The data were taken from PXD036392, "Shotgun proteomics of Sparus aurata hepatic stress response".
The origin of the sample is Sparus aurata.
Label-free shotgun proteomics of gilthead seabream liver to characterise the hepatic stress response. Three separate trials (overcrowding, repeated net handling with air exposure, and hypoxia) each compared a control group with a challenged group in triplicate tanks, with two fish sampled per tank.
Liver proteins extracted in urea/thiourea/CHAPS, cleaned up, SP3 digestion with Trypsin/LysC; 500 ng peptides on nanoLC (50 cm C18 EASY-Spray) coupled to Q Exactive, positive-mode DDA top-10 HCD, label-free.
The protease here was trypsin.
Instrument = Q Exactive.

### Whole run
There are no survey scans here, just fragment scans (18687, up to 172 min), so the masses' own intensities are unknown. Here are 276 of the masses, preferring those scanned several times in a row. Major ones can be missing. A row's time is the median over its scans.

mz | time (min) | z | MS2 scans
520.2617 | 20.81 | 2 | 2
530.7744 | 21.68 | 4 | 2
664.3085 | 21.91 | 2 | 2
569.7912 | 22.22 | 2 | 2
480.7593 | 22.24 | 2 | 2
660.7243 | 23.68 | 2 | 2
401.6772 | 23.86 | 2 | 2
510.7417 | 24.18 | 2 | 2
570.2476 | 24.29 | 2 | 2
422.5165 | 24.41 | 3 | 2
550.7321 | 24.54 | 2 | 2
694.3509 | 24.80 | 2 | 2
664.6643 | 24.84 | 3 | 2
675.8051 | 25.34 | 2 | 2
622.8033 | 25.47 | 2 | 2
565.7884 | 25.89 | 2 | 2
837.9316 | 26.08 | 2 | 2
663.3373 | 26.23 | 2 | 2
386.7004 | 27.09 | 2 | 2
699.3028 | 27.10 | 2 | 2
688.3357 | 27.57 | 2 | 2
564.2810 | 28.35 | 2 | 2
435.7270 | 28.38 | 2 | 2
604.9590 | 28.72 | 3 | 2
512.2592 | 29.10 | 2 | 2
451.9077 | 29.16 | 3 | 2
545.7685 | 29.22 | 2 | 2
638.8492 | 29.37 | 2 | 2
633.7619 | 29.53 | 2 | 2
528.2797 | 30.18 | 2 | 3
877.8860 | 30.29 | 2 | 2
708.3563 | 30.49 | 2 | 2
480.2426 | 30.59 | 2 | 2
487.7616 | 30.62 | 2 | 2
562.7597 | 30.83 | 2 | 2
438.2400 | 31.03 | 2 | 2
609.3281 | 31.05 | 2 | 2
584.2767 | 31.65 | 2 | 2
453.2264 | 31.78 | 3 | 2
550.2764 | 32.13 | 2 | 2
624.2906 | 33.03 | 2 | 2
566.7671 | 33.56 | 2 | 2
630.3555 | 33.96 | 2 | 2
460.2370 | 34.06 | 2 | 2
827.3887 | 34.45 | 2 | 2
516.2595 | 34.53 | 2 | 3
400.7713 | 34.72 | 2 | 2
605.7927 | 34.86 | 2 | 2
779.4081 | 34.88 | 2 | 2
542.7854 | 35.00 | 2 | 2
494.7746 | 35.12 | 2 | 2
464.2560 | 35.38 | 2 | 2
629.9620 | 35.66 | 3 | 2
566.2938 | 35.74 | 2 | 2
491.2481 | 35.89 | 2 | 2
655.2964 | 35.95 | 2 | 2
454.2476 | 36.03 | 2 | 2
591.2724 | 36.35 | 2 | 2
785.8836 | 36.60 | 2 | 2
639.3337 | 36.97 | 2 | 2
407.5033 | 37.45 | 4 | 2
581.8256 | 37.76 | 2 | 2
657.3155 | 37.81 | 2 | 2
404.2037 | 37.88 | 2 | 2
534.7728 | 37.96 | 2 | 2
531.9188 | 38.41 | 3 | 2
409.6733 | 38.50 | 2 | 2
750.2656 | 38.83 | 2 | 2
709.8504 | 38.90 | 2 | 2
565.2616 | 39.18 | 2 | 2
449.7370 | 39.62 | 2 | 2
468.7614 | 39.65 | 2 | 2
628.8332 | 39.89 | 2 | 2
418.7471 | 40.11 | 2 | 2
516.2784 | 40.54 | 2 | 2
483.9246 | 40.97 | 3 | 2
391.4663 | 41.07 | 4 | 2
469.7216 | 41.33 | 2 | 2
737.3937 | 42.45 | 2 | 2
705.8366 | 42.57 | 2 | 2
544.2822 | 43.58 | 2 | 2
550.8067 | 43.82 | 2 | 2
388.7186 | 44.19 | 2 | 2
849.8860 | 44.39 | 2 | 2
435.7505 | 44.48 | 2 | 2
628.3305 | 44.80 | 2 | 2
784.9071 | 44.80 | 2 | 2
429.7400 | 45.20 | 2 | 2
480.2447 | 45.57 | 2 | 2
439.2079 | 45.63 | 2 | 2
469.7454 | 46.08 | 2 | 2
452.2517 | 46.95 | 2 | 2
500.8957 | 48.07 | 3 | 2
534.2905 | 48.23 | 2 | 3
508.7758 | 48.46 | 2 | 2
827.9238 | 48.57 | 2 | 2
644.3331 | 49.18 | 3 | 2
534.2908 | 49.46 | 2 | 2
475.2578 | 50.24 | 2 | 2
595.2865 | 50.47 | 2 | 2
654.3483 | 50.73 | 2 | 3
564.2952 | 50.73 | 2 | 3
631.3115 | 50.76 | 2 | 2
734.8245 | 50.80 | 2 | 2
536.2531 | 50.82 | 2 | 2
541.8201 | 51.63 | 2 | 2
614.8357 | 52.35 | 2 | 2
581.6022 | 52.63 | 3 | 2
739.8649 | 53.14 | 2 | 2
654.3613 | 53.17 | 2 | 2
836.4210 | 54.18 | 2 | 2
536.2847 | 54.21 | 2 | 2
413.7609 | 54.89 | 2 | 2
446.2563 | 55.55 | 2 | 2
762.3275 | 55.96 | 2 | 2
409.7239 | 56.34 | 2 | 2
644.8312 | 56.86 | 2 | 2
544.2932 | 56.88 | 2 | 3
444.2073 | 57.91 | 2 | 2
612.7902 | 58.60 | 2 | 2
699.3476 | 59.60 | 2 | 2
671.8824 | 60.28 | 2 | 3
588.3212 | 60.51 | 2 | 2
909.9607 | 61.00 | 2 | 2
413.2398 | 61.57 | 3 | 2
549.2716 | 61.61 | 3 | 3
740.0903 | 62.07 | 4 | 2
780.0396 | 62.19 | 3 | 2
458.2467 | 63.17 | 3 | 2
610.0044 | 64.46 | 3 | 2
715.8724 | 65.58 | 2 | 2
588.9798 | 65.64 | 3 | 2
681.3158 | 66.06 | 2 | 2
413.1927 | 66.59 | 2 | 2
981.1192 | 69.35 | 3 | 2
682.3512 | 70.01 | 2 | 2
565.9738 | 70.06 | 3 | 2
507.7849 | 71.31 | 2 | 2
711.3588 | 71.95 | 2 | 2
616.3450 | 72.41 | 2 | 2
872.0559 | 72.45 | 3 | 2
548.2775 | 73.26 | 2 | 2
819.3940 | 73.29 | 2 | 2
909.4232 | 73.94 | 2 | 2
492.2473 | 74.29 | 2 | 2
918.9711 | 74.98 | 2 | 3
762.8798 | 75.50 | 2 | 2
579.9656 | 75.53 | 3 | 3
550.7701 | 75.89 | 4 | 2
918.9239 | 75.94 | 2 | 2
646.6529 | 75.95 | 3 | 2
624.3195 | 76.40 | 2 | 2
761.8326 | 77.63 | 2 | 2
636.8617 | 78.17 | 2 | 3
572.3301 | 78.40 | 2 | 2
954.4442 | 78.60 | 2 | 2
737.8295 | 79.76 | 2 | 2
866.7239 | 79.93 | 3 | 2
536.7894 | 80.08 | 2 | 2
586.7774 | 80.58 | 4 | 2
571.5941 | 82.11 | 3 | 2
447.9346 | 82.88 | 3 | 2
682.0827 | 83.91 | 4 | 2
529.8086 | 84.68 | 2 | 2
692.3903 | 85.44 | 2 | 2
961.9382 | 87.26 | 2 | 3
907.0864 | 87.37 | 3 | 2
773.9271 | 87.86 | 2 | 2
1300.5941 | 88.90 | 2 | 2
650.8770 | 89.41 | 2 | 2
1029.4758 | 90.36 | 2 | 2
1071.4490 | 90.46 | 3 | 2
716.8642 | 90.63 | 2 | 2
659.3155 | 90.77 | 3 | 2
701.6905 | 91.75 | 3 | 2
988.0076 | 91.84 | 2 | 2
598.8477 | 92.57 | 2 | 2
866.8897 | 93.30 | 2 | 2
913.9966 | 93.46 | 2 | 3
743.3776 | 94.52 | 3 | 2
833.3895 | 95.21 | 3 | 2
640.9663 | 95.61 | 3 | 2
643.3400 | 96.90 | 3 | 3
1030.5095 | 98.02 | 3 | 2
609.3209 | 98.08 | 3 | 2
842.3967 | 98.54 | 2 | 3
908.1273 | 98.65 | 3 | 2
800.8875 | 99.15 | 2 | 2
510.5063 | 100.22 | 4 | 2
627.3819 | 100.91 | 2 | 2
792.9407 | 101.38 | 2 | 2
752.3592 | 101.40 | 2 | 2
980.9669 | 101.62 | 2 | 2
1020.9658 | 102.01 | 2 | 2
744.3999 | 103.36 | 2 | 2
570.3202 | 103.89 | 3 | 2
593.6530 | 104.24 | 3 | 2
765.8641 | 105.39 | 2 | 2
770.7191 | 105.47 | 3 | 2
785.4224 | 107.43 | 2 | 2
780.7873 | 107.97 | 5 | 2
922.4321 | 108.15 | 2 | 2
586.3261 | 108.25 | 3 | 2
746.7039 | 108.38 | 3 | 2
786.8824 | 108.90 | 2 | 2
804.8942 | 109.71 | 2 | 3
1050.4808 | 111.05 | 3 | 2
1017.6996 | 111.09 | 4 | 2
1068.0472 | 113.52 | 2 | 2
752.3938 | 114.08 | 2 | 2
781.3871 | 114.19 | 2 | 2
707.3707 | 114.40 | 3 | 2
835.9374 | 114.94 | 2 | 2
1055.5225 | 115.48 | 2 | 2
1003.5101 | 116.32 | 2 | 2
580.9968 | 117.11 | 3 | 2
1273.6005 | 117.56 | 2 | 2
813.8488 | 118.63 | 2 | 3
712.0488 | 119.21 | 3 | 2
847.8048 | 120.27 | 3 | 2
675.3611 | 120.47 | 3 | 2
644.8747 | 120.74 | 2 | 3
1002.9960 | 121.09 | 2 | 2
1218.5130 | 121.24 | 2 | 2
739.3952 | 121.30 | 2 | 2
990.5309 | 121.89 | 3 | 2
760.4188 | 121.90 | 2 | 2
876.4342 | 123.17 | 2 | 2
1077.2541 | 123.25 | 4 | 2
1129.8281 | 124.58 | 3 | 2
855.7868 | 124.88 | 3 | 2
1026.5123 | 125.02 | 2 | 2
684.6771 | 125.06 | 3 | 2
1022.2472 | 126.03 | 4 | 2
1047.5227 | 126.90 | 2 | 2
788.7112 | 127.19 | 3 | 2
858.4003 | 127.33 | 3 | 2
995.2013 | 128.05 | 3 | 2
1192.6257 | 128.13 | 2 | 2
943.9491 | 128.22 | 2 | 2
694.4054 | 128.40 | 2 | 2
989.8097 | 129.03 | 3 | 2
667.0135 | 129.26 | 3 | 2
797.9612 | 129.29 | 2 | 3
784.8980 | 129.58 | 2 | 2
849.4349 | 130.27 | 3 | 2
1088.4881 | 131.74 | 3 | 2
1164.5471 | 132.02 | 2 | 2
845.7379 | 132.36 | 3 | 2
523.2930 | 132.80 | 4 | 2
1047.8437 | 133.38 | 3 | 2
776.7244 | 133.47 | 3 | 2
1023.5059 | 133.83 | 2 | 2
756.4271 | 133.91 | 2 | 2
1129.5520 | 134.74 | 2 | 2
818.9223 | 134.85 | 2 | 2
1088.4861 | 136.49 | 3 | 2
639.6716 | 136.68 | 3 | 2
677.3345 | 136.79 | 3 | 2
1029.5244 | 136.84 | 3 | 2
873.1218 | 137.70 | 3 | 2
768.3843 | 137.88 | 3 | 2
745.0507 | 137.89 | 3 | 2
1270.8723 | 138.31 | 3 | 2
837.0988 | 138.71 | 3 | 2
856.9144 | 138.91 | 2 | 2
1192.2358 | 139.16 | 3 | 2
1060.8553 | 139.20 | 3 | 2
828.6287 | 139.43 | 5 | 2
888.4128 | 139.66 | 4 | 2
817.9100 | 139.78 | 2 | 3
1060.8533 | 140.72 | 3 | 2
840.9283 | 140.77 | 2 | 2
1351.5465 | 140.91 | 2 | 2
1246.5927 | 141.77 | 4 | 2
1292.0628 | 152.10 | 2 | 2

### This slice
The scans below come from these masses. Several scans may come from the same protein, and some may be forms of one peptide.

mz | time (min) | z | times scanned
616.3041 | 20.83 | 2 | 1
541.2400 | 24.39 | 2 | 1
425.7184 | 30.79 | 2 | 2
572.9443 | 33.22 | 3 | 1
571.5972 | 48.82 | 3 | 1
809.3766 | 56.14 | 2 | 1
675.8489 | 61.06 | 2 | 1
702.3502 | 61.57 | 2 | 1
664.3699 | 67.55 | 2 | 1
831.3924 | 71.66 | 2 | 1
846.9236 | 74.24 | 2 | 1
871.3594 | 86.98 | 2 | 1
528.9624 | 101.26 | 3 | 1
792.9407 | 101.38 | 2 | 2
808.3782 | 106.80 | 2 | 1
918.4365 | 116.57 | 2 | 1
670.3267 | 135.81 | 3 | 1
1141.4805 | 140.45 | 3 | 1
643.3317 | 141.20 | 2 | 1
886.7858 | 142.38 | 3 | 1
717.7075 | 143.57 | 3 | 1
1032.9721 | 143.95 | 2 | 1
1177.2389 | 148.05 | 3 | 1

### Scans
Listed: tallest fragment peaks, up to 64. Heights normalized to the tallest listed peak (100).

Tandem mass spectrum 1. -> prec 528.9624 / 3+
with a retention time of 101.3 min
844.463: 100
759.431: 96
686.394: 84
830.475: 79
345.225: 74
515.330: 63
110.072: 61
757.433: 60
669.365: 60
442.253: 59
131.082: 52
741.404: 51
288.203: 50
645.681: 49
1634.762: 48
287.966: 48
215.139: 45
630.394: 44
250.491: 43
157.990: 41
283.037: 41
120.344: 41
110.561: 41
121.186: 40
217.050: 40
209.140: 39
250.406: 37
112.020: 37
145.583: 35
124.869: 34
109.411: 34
Ion assignments: a2 = 215.139, y2 = 288.203, y3 = 345.225, y5 = 515.330, y7-NH3 = 669.365, y7 = 686.394, y8 = 757.433, y9 = 844.463
Plausible peptides: {"ELAQSLVSAGNGLGIR": "90%"}
From: Thymidine phosphorylase (TYMP, A0A671W724)

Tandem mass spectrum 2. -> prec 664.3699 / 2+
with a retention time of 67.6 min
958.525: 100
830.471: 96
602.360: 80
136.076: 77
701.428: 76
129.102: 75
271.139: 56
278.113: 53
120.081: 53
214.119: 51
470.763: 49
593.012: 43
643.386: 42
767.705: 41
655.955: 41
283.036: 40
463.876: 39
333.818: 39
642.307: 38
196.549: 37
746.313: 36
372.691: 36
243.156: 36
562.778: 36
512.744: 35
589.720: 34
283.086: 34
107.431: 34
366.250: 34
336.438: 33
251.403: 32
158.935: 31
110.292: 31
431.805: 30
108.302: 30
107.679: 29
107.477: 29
Ion assignments: a2 = 129.102, b3 = 214.119, b4 = 271.139, y8-H2O 2+ = 470.763, y5 = 602.360, y6 = 701.428, y7 = 830.471, y8 = 958.525
Plausible peptides: {"GVGGVQEVIINSR": "99%"}
From: Complement C3-like (LOC115582857, A0A671YR33)

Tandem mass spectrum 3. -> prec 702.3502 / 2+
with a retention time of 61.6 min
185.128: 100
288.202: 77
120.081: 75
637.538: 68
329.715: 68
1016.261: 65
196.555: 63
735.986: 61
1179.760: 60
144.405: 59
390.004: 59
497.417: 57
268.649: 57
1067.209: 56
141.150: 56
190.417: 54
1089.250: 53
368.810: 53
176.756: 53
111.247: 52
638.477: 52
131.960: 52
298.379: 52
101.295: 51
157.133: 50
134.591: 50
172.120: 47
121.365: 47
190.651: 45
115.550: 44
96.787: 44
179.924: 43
Ion assignments: a2 = 157.133, b2 = 185.128, y2 = 288.202
Plausible peptides: {"IALGGVC[Carbamidomethyl]DQSDIR": "45%"}
From: Lon protease homolog 2, peroxisomal (LONP2, A0A671VBU6), if the peptide is right

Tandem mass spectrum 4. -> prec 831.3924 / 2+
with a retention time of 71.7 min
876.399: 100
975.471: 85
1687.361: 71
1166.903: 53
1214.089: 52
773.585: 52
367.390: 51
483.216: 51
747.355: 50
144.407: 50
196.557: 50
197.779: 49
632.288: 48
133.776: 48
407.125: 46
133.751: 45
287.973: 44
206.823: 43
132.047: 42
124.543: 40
Ion assignments: b5-H2O = 483.216, y6 = 747.355, y7 = 876.399, y8 = 975.471
Plausible peptides: {"GEINSWVEQQTENK": "60%"}
From: Leukocyte elastase inhibitor (SERPINB1, A0A671VW89), if the peptide is right

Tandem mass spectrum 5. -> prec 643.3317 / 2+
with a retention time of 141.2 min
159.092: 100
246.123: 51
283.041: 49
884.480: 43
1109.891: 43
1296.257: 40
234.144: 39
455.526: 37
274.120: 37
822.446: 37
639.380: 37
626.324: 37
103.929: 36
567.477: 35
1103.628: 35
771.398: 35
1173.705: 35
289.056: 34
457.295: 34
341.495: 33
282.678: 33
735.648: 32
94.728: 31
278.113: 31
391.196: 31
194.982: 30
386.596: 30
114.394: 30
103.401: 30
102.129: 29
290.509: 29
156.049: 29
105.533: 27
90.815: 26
Ion assignments: Imm-W = 159.092, a2 = 246.123, b2 = 274.120, y7 = 884.480
Plausible peptides: {"WSQAIYVYQK": "60%"}
From: Tetratricopeptide repeat protein 39B (TTC39B, A0A671WRN3), if the peptide is right

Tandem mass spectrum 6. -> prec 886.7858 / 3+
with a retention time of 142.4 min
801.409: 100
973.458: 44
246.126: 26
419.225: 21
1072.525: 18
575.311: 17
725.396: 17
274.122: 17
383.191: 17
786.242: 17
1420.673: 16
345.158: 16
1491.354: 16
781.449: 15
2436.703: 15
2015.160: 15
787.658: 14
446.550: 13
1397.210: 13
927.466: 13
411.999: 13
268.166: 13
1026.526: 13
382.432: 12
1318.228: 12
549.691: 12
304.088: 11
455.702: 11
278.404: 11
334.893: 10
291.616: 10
Ion assignments: a2 = 246.126, internal APV = 268.166, b2 = 274.122, b3 = 345.158, internal PEGV = 383.191, y4 = 419.225, y6 = 575.311, b7 = 725.396, y8 = 801.409, b9 = 927.466, y10 = 973.458, b10 = 1026.526, y11 = 1072.525, y14 = 1420.673
Plausible peptides: {"C[Carbamidomethyl]IAPVALSDVVLGQYVGDPEGVGQSK": "90%"}
From: Glucose-6-phosphate 1-dehydrogenase (G6PD, A0A671XWC8)

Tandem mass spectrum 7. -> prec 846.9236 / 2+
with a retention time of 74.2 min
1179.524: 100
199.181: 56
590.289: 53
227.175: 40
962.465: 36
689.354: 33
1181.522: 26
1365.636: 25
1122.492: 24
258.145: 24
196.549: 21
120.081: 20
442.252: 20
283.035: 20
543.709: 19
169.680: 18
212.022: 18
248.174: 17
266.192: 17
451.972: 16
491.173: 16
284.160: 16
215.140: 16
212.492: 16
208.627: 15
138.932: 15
Ion assignments: a2 = 199.181, internal LT = 215.140, b2 = 227.175, internal GC[Carbamidomethyl]C[Carbamidomethyl]I = 491.173, y5 = 590.289, y6 = 689.354, y8 = 962.465, y9 = 1122.492, y10 = 1179.524, y12 = 1365.636
Plausible peptides: {"ILTSVGC[Carbamidomethyl]C[Carbamidomethyl]IVGQTER": "99%"}
From: Thymidine phosphorylase (TYMP, A0A671W724)

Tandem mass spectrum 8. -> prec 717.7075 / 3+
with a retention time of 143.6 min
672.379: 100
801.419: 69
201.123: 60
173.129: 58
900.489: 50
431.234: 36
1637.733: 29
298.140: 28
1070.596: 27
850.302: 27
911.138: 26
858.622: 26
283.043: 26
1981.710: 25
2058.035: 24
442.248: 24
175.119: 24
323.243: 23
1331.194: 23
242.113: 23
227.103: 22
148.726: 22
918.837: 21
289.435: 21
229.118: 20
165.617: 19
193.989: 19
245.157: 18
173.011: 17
Ion assignments: a2 = 173.129, y1 = 175.119, b2 = 201.123, internal PE = 227.103, internal VE = 229.118, internal GSP = 242.113, internal PEA = 298.140, y4 = 431.234, y7 = 672.379, y8 = 801.419, y9 = 900.489, y11 = 1070.596
Plausible peptides: {"TVYTFVGSPEAVVEGALNAAR": "90%"}
From: Formimidoyltransferase-cyclodeaminase (FTCD, A0A671YZ77)

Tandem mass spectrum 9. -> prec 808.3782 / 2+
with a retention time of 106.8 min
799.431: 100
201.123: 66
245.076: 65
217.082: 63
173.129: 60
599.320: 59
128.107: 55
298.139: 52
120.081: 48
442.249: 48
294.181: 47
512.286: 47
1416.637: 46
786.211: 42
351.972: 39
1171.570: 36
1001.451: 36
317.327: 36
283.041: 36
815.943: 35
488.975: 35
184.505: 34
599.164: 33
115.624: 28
Ion assignments: Imm-F = 120.081, a2 = 173.129, b2 = 201.123, internal TD = 217.082, internal DE = 245.076, y2 = 294.181, b3-H2O = 298.139, y4 = 512.286, y5 = 599.320, y7 = 799.431, y10 = 1171.570
Plausible peptides: {"VTDEENESLSAFFK": "90%"}
From: Glucose-6-phosphate 1-dehydrogenase (G6PD, A0A671XWC8)

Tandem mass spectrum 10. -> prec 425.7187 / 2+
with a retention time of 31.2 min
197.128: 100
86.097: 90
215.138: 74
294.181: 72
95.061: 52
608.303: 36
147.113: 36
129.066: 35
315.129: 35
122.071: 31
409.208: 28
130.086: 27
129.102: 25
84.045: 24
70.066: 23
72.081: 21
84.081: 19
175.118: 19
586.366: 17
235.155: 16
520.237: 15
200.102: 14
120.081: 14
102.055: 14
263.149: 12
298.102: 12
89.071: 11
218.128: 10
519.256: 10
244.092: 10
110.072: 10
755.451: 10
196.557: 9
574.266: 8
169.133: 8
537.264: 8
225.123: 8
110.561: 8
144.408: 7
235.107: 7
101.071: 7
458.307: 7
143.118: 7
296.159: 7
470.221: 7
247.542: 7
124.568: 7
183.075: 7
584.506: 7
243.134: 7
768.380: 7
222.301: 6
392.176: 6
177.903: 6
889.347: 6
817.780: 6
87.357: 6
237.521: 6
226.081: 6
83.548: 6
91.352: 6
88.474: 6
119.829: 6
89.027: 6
Ion assignments: Imm-E-H2O = 84.045, Imm-K-NH3 = 84.081, Imm-L/I = 86.097, Imm-Q = 101.071, a1 = 102.055, Imm-F = 120.081, y1-H2O = 129.102, y1-NH3 = 130.086, y1 = 147.113, a2 = 215.138, b2-H2O = 225.123, b2 = 243.134, y2 = 294.181, b3-H2O = 296.159, internal AQD = 315.129, y3 = 409.208, y4-H2O = 519.256, y4-NH3 = 520.237, y4 = 537.264, y5 = 608.303
Plausible peptides: {"EIAQDFK": "90%"}
From: Core Histone H2A/H2B/H3 domain-containing protein (A0A671TM75)

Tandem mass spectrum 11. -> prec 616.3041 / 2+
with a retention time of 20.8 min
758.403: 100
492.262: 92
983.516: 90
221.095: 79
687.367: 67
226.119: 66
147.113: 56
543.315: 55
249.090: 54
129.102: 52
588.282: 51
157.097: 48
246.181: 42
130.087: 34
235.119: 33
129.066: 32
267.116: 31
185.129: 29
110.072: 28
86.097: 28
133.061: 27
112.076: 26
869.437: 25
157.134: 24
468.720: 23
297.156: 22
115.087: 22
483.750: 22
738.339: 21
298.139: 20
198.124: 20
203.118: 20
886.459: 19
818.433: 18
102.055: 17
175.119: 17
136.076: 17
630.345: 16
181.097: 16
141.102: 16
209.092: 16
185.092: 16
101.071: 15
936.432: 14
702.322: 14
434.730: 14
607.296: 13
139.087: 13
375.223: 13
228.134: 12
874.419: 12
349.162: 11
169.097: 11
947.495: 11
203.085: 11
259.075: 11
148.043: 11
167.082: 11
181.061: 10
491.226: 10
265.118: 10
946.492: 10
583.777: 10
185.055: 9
Ion assignments: Imm-Q = 101.071, Imm-E = 102.055, internal AG = 129.066, y1-H2O = 129.102, y1-NH3 = 130.087, internal PA-CO = 141.102, y1 = 147.113, internal PA = 169.097, b2-CH4SO = 185.092, internal PQ-CO = 198.124, a2 = 221.095, internal PQ = 226.119, y2 = 246.181, b2 = 249.090, internal PQA = 297.156, internal PAE = 298.139, y3 = 375.223, y9-H2O 2+ = 434.730, y10-NH3 2+ = 483.750, y10 2+ = 492.262, y5 = 543.315, parent-H2O 2+ = 607.296, y6 = 630.345, y7 = 687.367, y8 = 758.403, y9-NH3 = 869.437, y9 = 886.459, y10 = 983.516
Plausible peptides: {"M[Oxidation]TPQAGSPAEVK": "99%"}
From: Cordon-bleu WH2 repeat protein like 1 (COBLL1, A0A671XJD6)

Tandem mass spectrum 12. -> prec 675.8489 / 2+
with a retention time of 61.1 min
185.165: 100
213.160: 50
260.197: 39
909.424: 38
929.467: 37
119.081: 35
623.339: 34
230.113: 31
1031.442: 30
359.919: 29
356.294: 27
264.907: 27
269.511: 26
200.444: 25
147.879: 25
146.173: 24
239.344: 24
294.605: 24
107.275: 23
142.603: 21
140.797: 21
Ion assignments: a2 = 185.165, b2 = 213.160, y2 = 260.197, y5 = 623.339, y8 = 909.424
Plausible peptides: {"VITQNGDTFDIK": "90%"}
From: Cellular retinoic acid-binding protein 1 (RBP2, A0A671Z443)

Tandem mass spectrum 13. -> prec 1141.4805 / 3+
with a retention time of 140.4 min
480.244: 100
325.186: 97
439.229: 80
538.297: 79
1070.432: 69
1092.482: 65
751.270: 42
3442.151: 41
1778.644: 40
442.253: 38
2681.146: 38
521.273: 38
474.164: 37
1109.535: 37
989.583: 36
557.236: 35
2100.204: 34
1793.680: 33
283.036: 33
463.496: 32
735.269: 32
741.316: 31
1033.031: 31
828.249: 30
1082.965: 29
Ion assignments: internal PVQ = 325.186, internal PVQN = 439.229, y4 = 480.244, internal PVQNV = 538.297, b6-H2O = 557.236, b7 = 735.269, y9 = 1070.432, b10 = 1092.482, y15 = 1793.680
Plausible peptides: {"TGAMDVC[Carbamidomethyl]PFIPVQNVSM[Oxidation]DDC[Carbamidomethyl]VNC[Carbamidomethyl]ANMFGEK": "55%", "TGAMDVC[Carbamidomethyl]PFIPVQNVSMDDC[Carbamidomethyl]VNC[Carbamidomethyl]ANM[Oxidation]FGEK": "5%"}
From: Formimidoyltransferase-cyclodeaminase (FTCD, A0A671YZ77), if the peptide is right

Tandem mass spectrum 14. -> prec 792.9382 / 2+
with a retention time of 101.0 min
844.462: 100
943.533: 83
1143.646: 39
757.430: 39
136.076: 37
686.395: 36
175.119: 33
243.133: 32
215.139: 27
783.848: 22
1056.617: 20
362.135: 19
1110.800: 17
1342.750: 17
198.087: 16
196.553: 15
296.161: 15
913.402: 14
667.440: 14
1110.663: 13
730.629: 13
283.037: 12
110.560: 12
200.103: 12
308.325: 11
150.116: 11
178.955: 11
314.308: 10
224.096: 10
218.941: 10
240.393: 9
The same neutral mass as scan 1, at another charge and at about the same time. Shared peaks include scan 1's y7, y8 and y9.
Ion assignments: y1 = 175.119, internal AQ = 200.103, a2 = 215.139, b2 = 243.133, b3-H2O = 296.161, y7 = 686.395, y8 = 757.430, y9 = 844.462, y10 = 943.533, y11 = 1056.617, y12 = 1143.646, y14 = 1342.750
Plausible peptides: {"ELAQSLVSAGNGLGIR": "99%"}
From: Thymidine phosphorylase (TYMP, A0A671W724)

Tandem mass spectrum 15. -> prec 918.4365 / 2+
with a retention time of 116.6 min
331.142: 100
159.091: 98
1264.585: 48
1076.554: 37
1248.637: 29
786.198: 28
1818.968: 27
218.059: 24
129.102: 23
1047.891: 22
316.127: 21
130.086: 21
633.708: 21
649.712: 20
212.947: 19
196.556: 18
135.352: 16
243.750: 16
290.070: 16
Ion assignments: y1-H2O = 129.102, y1-NH3 = 130.086, b2 = 218.059, b3 = 331.142, y11 = 1264.585
Plausible peptides: {"C[Carbamidomethyl]GIIQPGEDFIC[Carbamidomethyl]LEGK": "60%"}
From: Calcium-transporting ATPase (LOC115583443, A0A671Y163), if the peptide is right

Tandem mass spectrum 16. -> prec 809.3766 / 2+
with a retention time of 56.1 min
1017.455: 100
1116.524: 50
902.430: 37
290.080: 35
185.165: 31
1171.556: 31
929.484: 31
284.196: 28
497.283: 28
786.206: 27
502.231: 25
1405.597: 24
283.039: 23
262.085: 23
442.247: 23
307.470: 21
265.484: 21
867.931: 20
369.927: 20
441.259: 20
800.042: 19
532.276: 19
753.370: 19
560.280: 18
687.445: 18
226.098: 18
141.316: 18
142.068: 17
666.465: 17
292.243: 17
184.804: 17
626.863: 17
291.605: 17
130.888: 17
Ion assignments: a2 = 185.165, b4 = 502.231, y5 = 560.280, y9 = 902.430, y10 = 1017.455, y11 = 1116.524, y13 = 1405.597
Plausible peptides: {"LVC[Carbamidomethyl]EVDGGDLAQEGR": "90%"}
From: 15-oxoprostaglandin 13-reductase (PTGR3, A0A671WLQ8)

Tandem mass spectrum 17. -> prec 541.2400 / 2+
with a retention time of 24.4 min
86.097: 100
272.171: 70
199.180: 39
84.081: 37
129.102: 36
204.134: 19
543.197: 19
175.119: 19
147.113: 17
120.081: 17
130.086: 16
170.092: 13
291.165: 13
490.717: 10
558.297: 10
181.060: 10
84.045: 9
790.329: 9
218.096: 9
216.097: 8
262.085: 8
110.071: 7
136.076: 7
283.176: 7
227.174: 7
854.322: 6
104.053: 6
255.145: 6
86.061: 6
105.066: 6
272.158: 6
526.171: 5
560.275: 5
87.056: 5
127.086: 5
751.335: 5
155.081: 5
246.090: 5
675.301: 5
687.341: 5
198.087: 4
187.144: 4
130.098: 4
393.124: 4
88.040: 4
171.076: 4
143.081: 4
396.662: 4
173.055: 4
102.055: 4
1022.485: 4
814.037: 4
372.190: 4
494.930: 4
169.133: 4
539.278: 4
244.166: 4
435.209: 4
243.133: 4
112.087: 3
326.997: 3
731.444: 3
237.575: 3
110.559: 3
Ion assignments: a1 = 84.045, Imm-K-NH3 = 84.081, Imm-D = 88.040, Imm-R-NH3 = 112.087, Imm-F = 120.081, y1-H2O = 129.102, y1-NH3 = 130.086, y1 = 147.113, y2 = 204.134, y3 = 291.165, b4-NH3 = 526.171, y5 = 539.278, b4 = 543.197
Plausible peptides: {"[Gln->pyro-Glu]-QRC[Carbamidomethyl]DFTSGK": "98%"}
From: Cathepsin F (ctsf, A0A671YBA4)

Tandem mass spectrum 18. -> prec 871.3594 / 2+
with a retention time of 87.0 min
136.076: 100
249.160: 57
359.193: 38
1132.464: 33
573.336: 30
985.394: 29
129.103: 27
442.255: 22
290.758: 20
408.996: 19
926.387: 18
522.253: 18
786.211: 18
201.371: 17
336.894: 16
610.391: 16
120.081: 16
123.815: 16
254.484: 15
Ion assignments: Imm-F = 120.081, y1-H2O = 129.103, Imm-Y = 136.076, a2 = 249.160, y3 = 359.193, y4 = 522.253, y8 = 985.394, y9 = 1132.464
Plausible peptides: {"IYSDMFDSC[Carbamidomethyl]TYPDK": "90%"}
From: Si:ch211-93g23.2 (LOC115576828, A0A671Y8Z8)

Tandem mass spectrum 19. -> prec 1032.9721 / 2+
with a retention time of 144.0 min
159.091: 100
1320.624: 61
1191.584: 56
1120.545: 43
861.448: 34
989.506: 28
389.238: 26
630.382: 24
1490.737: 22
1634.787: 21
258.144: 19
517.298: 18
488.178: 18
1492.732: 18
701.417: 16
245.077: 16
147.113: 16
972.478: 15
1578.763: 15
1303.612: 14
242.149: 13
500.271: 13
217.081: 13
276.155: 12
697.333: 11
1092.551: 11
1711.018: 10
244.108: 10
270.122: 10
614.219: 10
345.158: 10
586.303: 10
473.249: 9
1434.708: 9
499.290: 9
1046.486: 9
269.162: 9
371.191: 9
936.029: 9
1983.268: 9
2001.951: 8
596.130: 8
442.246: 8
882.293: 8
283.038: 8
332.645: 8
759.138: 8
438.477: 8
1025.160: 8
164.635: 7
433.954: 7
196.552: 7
Ion assignments: y1 = 147.113, Imm-W = 159.091, a2 = 217.081, internal LQ = 242.149, internal WG = 244.108, b2 = 245.077, y2-H2O = 258.144, y2 = 276.155, internal C[Carbamidomethyl]AL = 345.158, internal QLE = 371.191, y3 = 389.238, b4 = 488.178, y4-H2O = 499.290, y4-NH3 = 500.271, y4 = 517.298, b6-H2O = 614.219, y5 = 630.382, y6 = 701.417, y7 = 861.448, y8-NH3 = 972.478, y8 = 989.506, y9 = 1120.545, y10 = 1191.584, y11-NH3 = 1303.612, y11 = 1320.624, y13 = 1490.737, y15 = 1634.787
Plausible peptides: {"DEWGSGLEAMQC[Carbamidomethyl]ALQLEK": "99%"}
From: Ferritin (LOC115576013, A0A671X9N9)

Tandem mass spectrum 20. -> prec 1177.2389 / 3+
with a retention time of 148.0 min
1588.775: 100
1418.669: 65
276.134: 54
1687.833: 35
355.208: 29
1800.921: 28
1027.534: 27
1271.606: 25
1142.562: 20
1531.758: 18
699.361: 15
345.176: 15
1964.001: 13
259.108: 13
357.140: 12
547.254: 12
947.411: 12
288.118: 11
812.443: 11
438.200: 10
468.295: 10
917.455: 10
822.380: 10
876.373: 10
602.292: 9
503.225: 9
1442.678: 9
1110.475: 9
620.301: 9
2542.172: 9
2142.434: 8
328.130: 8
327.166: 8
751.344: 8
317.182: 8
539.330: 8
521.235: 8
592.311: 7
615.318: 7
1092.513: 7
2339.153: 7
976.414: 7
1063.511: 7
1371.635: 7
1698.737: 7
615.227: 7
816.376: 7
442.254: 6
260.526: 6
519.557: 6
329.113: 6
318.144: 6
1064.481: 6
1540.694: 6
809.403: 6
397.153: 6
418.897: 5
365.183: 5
Ion assignments: b2-NH3 = 259.108, b2 = 276.134, internal SEA = 288.118, internal SSAV = 345.176, y3 = 355.208, y4 = 468.295, b5-H2O = 503.225, b5 = 521.235, y5 = 539.330, a6 = 592.311, b6-H2O = 602.292, b6 = 620.301, y6 = 699.361, b7 = 751.344, y7 = 812.443, b8 = 822.380, b9-H2O = 917.455, y9 = 1027.534, y10 = 1142.562, y11 = 1271.606, y12 = 1418.669, y13 = 1531.758, y14 = 1588.775, y15 = 1687.833, y16 = 1800.921, y17 = 1964.001
Plausible peptides: {"FQSSAVMALQESSEAYLVGLFEDTNLC[Carbamidomethyl]AIHAK": "99%"}
From: Core Histone H2A/H2B/H3 domain-containing protein (A0A671TM75)

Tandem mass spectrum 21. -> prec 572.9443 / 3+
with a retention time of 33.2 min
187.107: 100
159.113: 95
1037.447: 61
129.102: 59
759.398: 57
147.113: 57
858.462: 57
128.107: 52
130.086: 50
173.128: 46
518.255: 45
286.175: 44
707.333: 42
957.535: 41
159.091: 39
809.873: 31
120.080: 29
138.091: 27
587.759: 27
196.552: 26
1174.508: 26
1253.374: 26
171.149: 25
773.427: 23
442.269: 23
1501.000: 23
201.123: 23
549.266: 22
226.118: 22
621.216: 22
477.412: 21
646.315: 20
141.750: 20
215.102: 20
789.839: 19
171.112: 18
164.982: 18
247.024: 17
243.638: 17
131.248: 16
Ion assignments: y1-H2O = 129.102, y1-NH3 = 130.086, y1 = 147.113, Imm-W = 159.091, a2 = 173.128, b2 = 201.123, y4 = 549.266, y11 2+ = 587.759, y6 = 707.333, y10 = 1037.447, y11 = 1174.508
Plausible peptides: {"VTTQLHGSADSASWEK": "90%"}
From: Cytosol aminopeptidase (LAP3, A0A671YJU8)

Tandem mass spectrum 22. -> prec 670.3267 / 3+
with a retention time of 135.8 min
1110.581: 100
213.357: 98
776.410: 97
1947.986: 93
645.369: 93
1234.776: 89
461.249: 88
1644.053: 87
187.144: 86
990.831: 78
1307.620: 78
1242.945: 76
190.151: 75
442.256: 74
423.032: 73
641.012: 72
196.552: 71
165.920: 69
Ion assignments: a2 = 187.144, y3 = 461.249, y5 = 645.369, y6 = 776.410
Plausible peptides: {"TIQEC[Carbamidomethyl]QTGAMLMAIWQK": "60%"}
From: Thymidine phosphorylase (TYMP, A0A671W724), if the peptide is right

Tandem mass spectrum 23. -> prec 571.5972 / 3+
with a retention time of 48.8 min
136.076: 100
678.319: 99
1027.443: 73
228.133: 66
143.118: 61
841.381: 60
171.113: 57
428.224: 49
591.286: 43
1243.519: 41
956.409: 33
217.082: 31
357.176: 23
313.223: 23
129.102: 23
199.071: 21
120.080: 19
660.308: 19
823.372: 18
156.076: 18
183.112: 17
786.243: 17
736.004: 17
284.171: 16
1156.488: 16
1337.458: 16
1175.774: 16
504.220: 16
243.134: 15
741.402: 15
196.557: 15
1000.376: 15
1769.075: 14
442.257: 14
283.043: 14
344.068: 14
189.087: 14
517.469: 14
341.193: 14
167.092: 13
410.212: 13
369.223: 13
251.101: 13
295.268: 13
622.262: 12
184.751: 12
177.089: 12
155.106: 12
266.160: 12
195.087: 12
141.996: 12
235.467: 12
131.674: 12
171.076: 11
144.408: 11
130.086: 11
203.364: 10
Ion assignments: y1-H2O = 129.102, y1-NH3 = 130.086, Imm-Y = 136.076, a2 = 143.118, internal GH-CO = 167.092, b2 = 171.113, internal ES-CO = 189.087, internal GH = 195.087, internal ES-H2O = 199.071, internal ES = 217.082, b3 = 228.133, internal LE = 243.134, internal YS = 251.101, y2-H2O = 266.160, y2 = 284.171, y3 = 341.193, internal GGLE = 357.176, y4-H2O = 410.212, y4 = 428.224, y5 = 591.286, y11 2+ = 622.262, y6-H2O = 660.308, y6 = 678.319, y7-H2O = 823.372, y7 = 841.381, y8 = 956.409, y9 = 1027.443, y10 = 1156.488, y11 = 1243.519
Plausible peptides: {"LGGLESEADYSYSGHK": "99%"}
From: Cathepsin F (ctsf, A0A671YBA4)

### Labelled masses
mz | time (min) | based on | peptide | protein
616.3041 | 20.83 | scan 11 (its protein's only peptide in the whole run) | M[Oxidation]TPQAGSPAEVK | COBLL1 (rests on one peptide)
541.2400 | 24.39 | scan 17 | [Gln->pyro-Glu]-QRC[Carbamidomethyl]DFTSGK | ctsf
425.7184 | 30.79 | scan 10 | EIAQDFK | Core Histone H2A/H2B/H3 domain-containing protein (A0A671TM75)
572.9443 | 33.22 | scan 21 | VTTQLHGSADSASWEK | LAP3
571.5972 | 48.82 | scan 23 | LGGLESEADYSYSGHK | ctsf
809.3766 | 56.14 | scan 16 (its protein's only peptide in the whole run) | LVC[Carbamidomethyl]EVDGGDLAQEGR | PTGR3 (rests on one peptide)
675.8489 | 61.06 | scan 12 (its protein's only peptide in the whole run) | VITQNGDTFDIK | RBP2 (rests on one peptide)
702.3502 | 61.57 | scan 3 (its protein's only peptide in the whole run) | IALGGVC[Carbamidomethyl]DQSDIR (only a guess) | LONP2, if the peptide is right (rests on one peptide)
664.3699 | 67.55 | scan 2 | GVGGVQEVIINSR | Complement C3-like (A0A671YR33)
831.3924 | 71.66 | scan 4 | GEINSWVEQQTENK (uncertain) | SERPINB1, if the peptide is right
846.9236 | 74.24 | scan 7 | ILTSVGC[Carbamidomethyl]C[Carbamidomethyl]IVGQTER | TYMP
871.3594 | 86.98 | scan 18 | IYSDMFDSC[Carbamidomethyl]TYPDK | Si:ch211-93g23.2 (A0A671Y8Z8)
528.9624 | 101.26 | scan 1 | ELAQSLVSAGNGLGIR | TYMP
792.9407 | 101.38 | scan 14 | ELAQSLVSAGNGLGIR | TYMP
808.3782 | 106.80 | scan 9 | VTDEENESLSAFFK | G6PD
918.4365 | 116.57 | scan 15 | C[Carbamidomethyl]GIIQPGEDFIC[Carbamidomethyl]LEGK (uncertain) | Calcium-transporting ATPase (A0A671Y163), if the peptide is right
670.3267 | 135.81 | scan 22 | TIQEC[Carbamidomethyl]QTGAMLMAIWQK (uncertain) | TYMP, if the peptide is right
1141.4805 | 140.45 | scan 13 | TGAMDVC[Carbamidomethyl]PFIPVQNVSM[Oxidation]DDC[Carbamidomethyl]VNC[Carbamidomethyl]ANMFGEK (uncertain) | FTCD, if the peptide is right
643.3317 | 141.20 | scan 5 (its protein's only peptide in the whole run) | WSQAIYVYQK (uncertain) | TTC39B, if the peptide is right (rests on one peptide)
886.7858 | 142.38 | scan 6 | C[Carbamidomethyl]IAPVALSDVVLGQYVGDPEGVGQSK | G6PD
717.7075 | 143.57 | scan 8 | TVYTFVGSPEAVVEGALNAAR | FTCD
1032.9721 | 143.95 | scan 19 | DEWGSGLEAMQC[Carbamidomethyl]ALQLEK | Ferritin (A0A671X9N9)
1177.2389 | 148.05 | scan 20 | FQSSAVMALQESSEAYLVGLFEDTNLC[Carbamidomethyl]AIHAK | Core Histone H2A/H2B/H3 domain-containing protein (A0A671TM75)

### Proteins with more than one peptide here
- Scans 1, 7 and 14: 2 peptides of Thymidine phosphorylase (TYMP, A0A671W724). These scans cover residues 178-192 and 252-267 of its 483 residues. Scan 22 may belong here too.
- Scans 6 and 9: 2 peptides of Glucose-6-phosphate 1-dehydrogenase (G6PD, A0A671XWC8). These scans cover residues 115-128 and 319-344 of its 540 residues.
- Scans 10 and 20: 2 peptides of Core Histone H2A/H2B/H3 domain-containing protein (A0A671TM75). These scans cover residues 158-164 and 169-200 of its 220 residues.
- Scans 17 and 23: 2 peptides of Cathepsin F (ctsf, A0A671YBA4). These scans cover residues 338-362 of its 474 residues.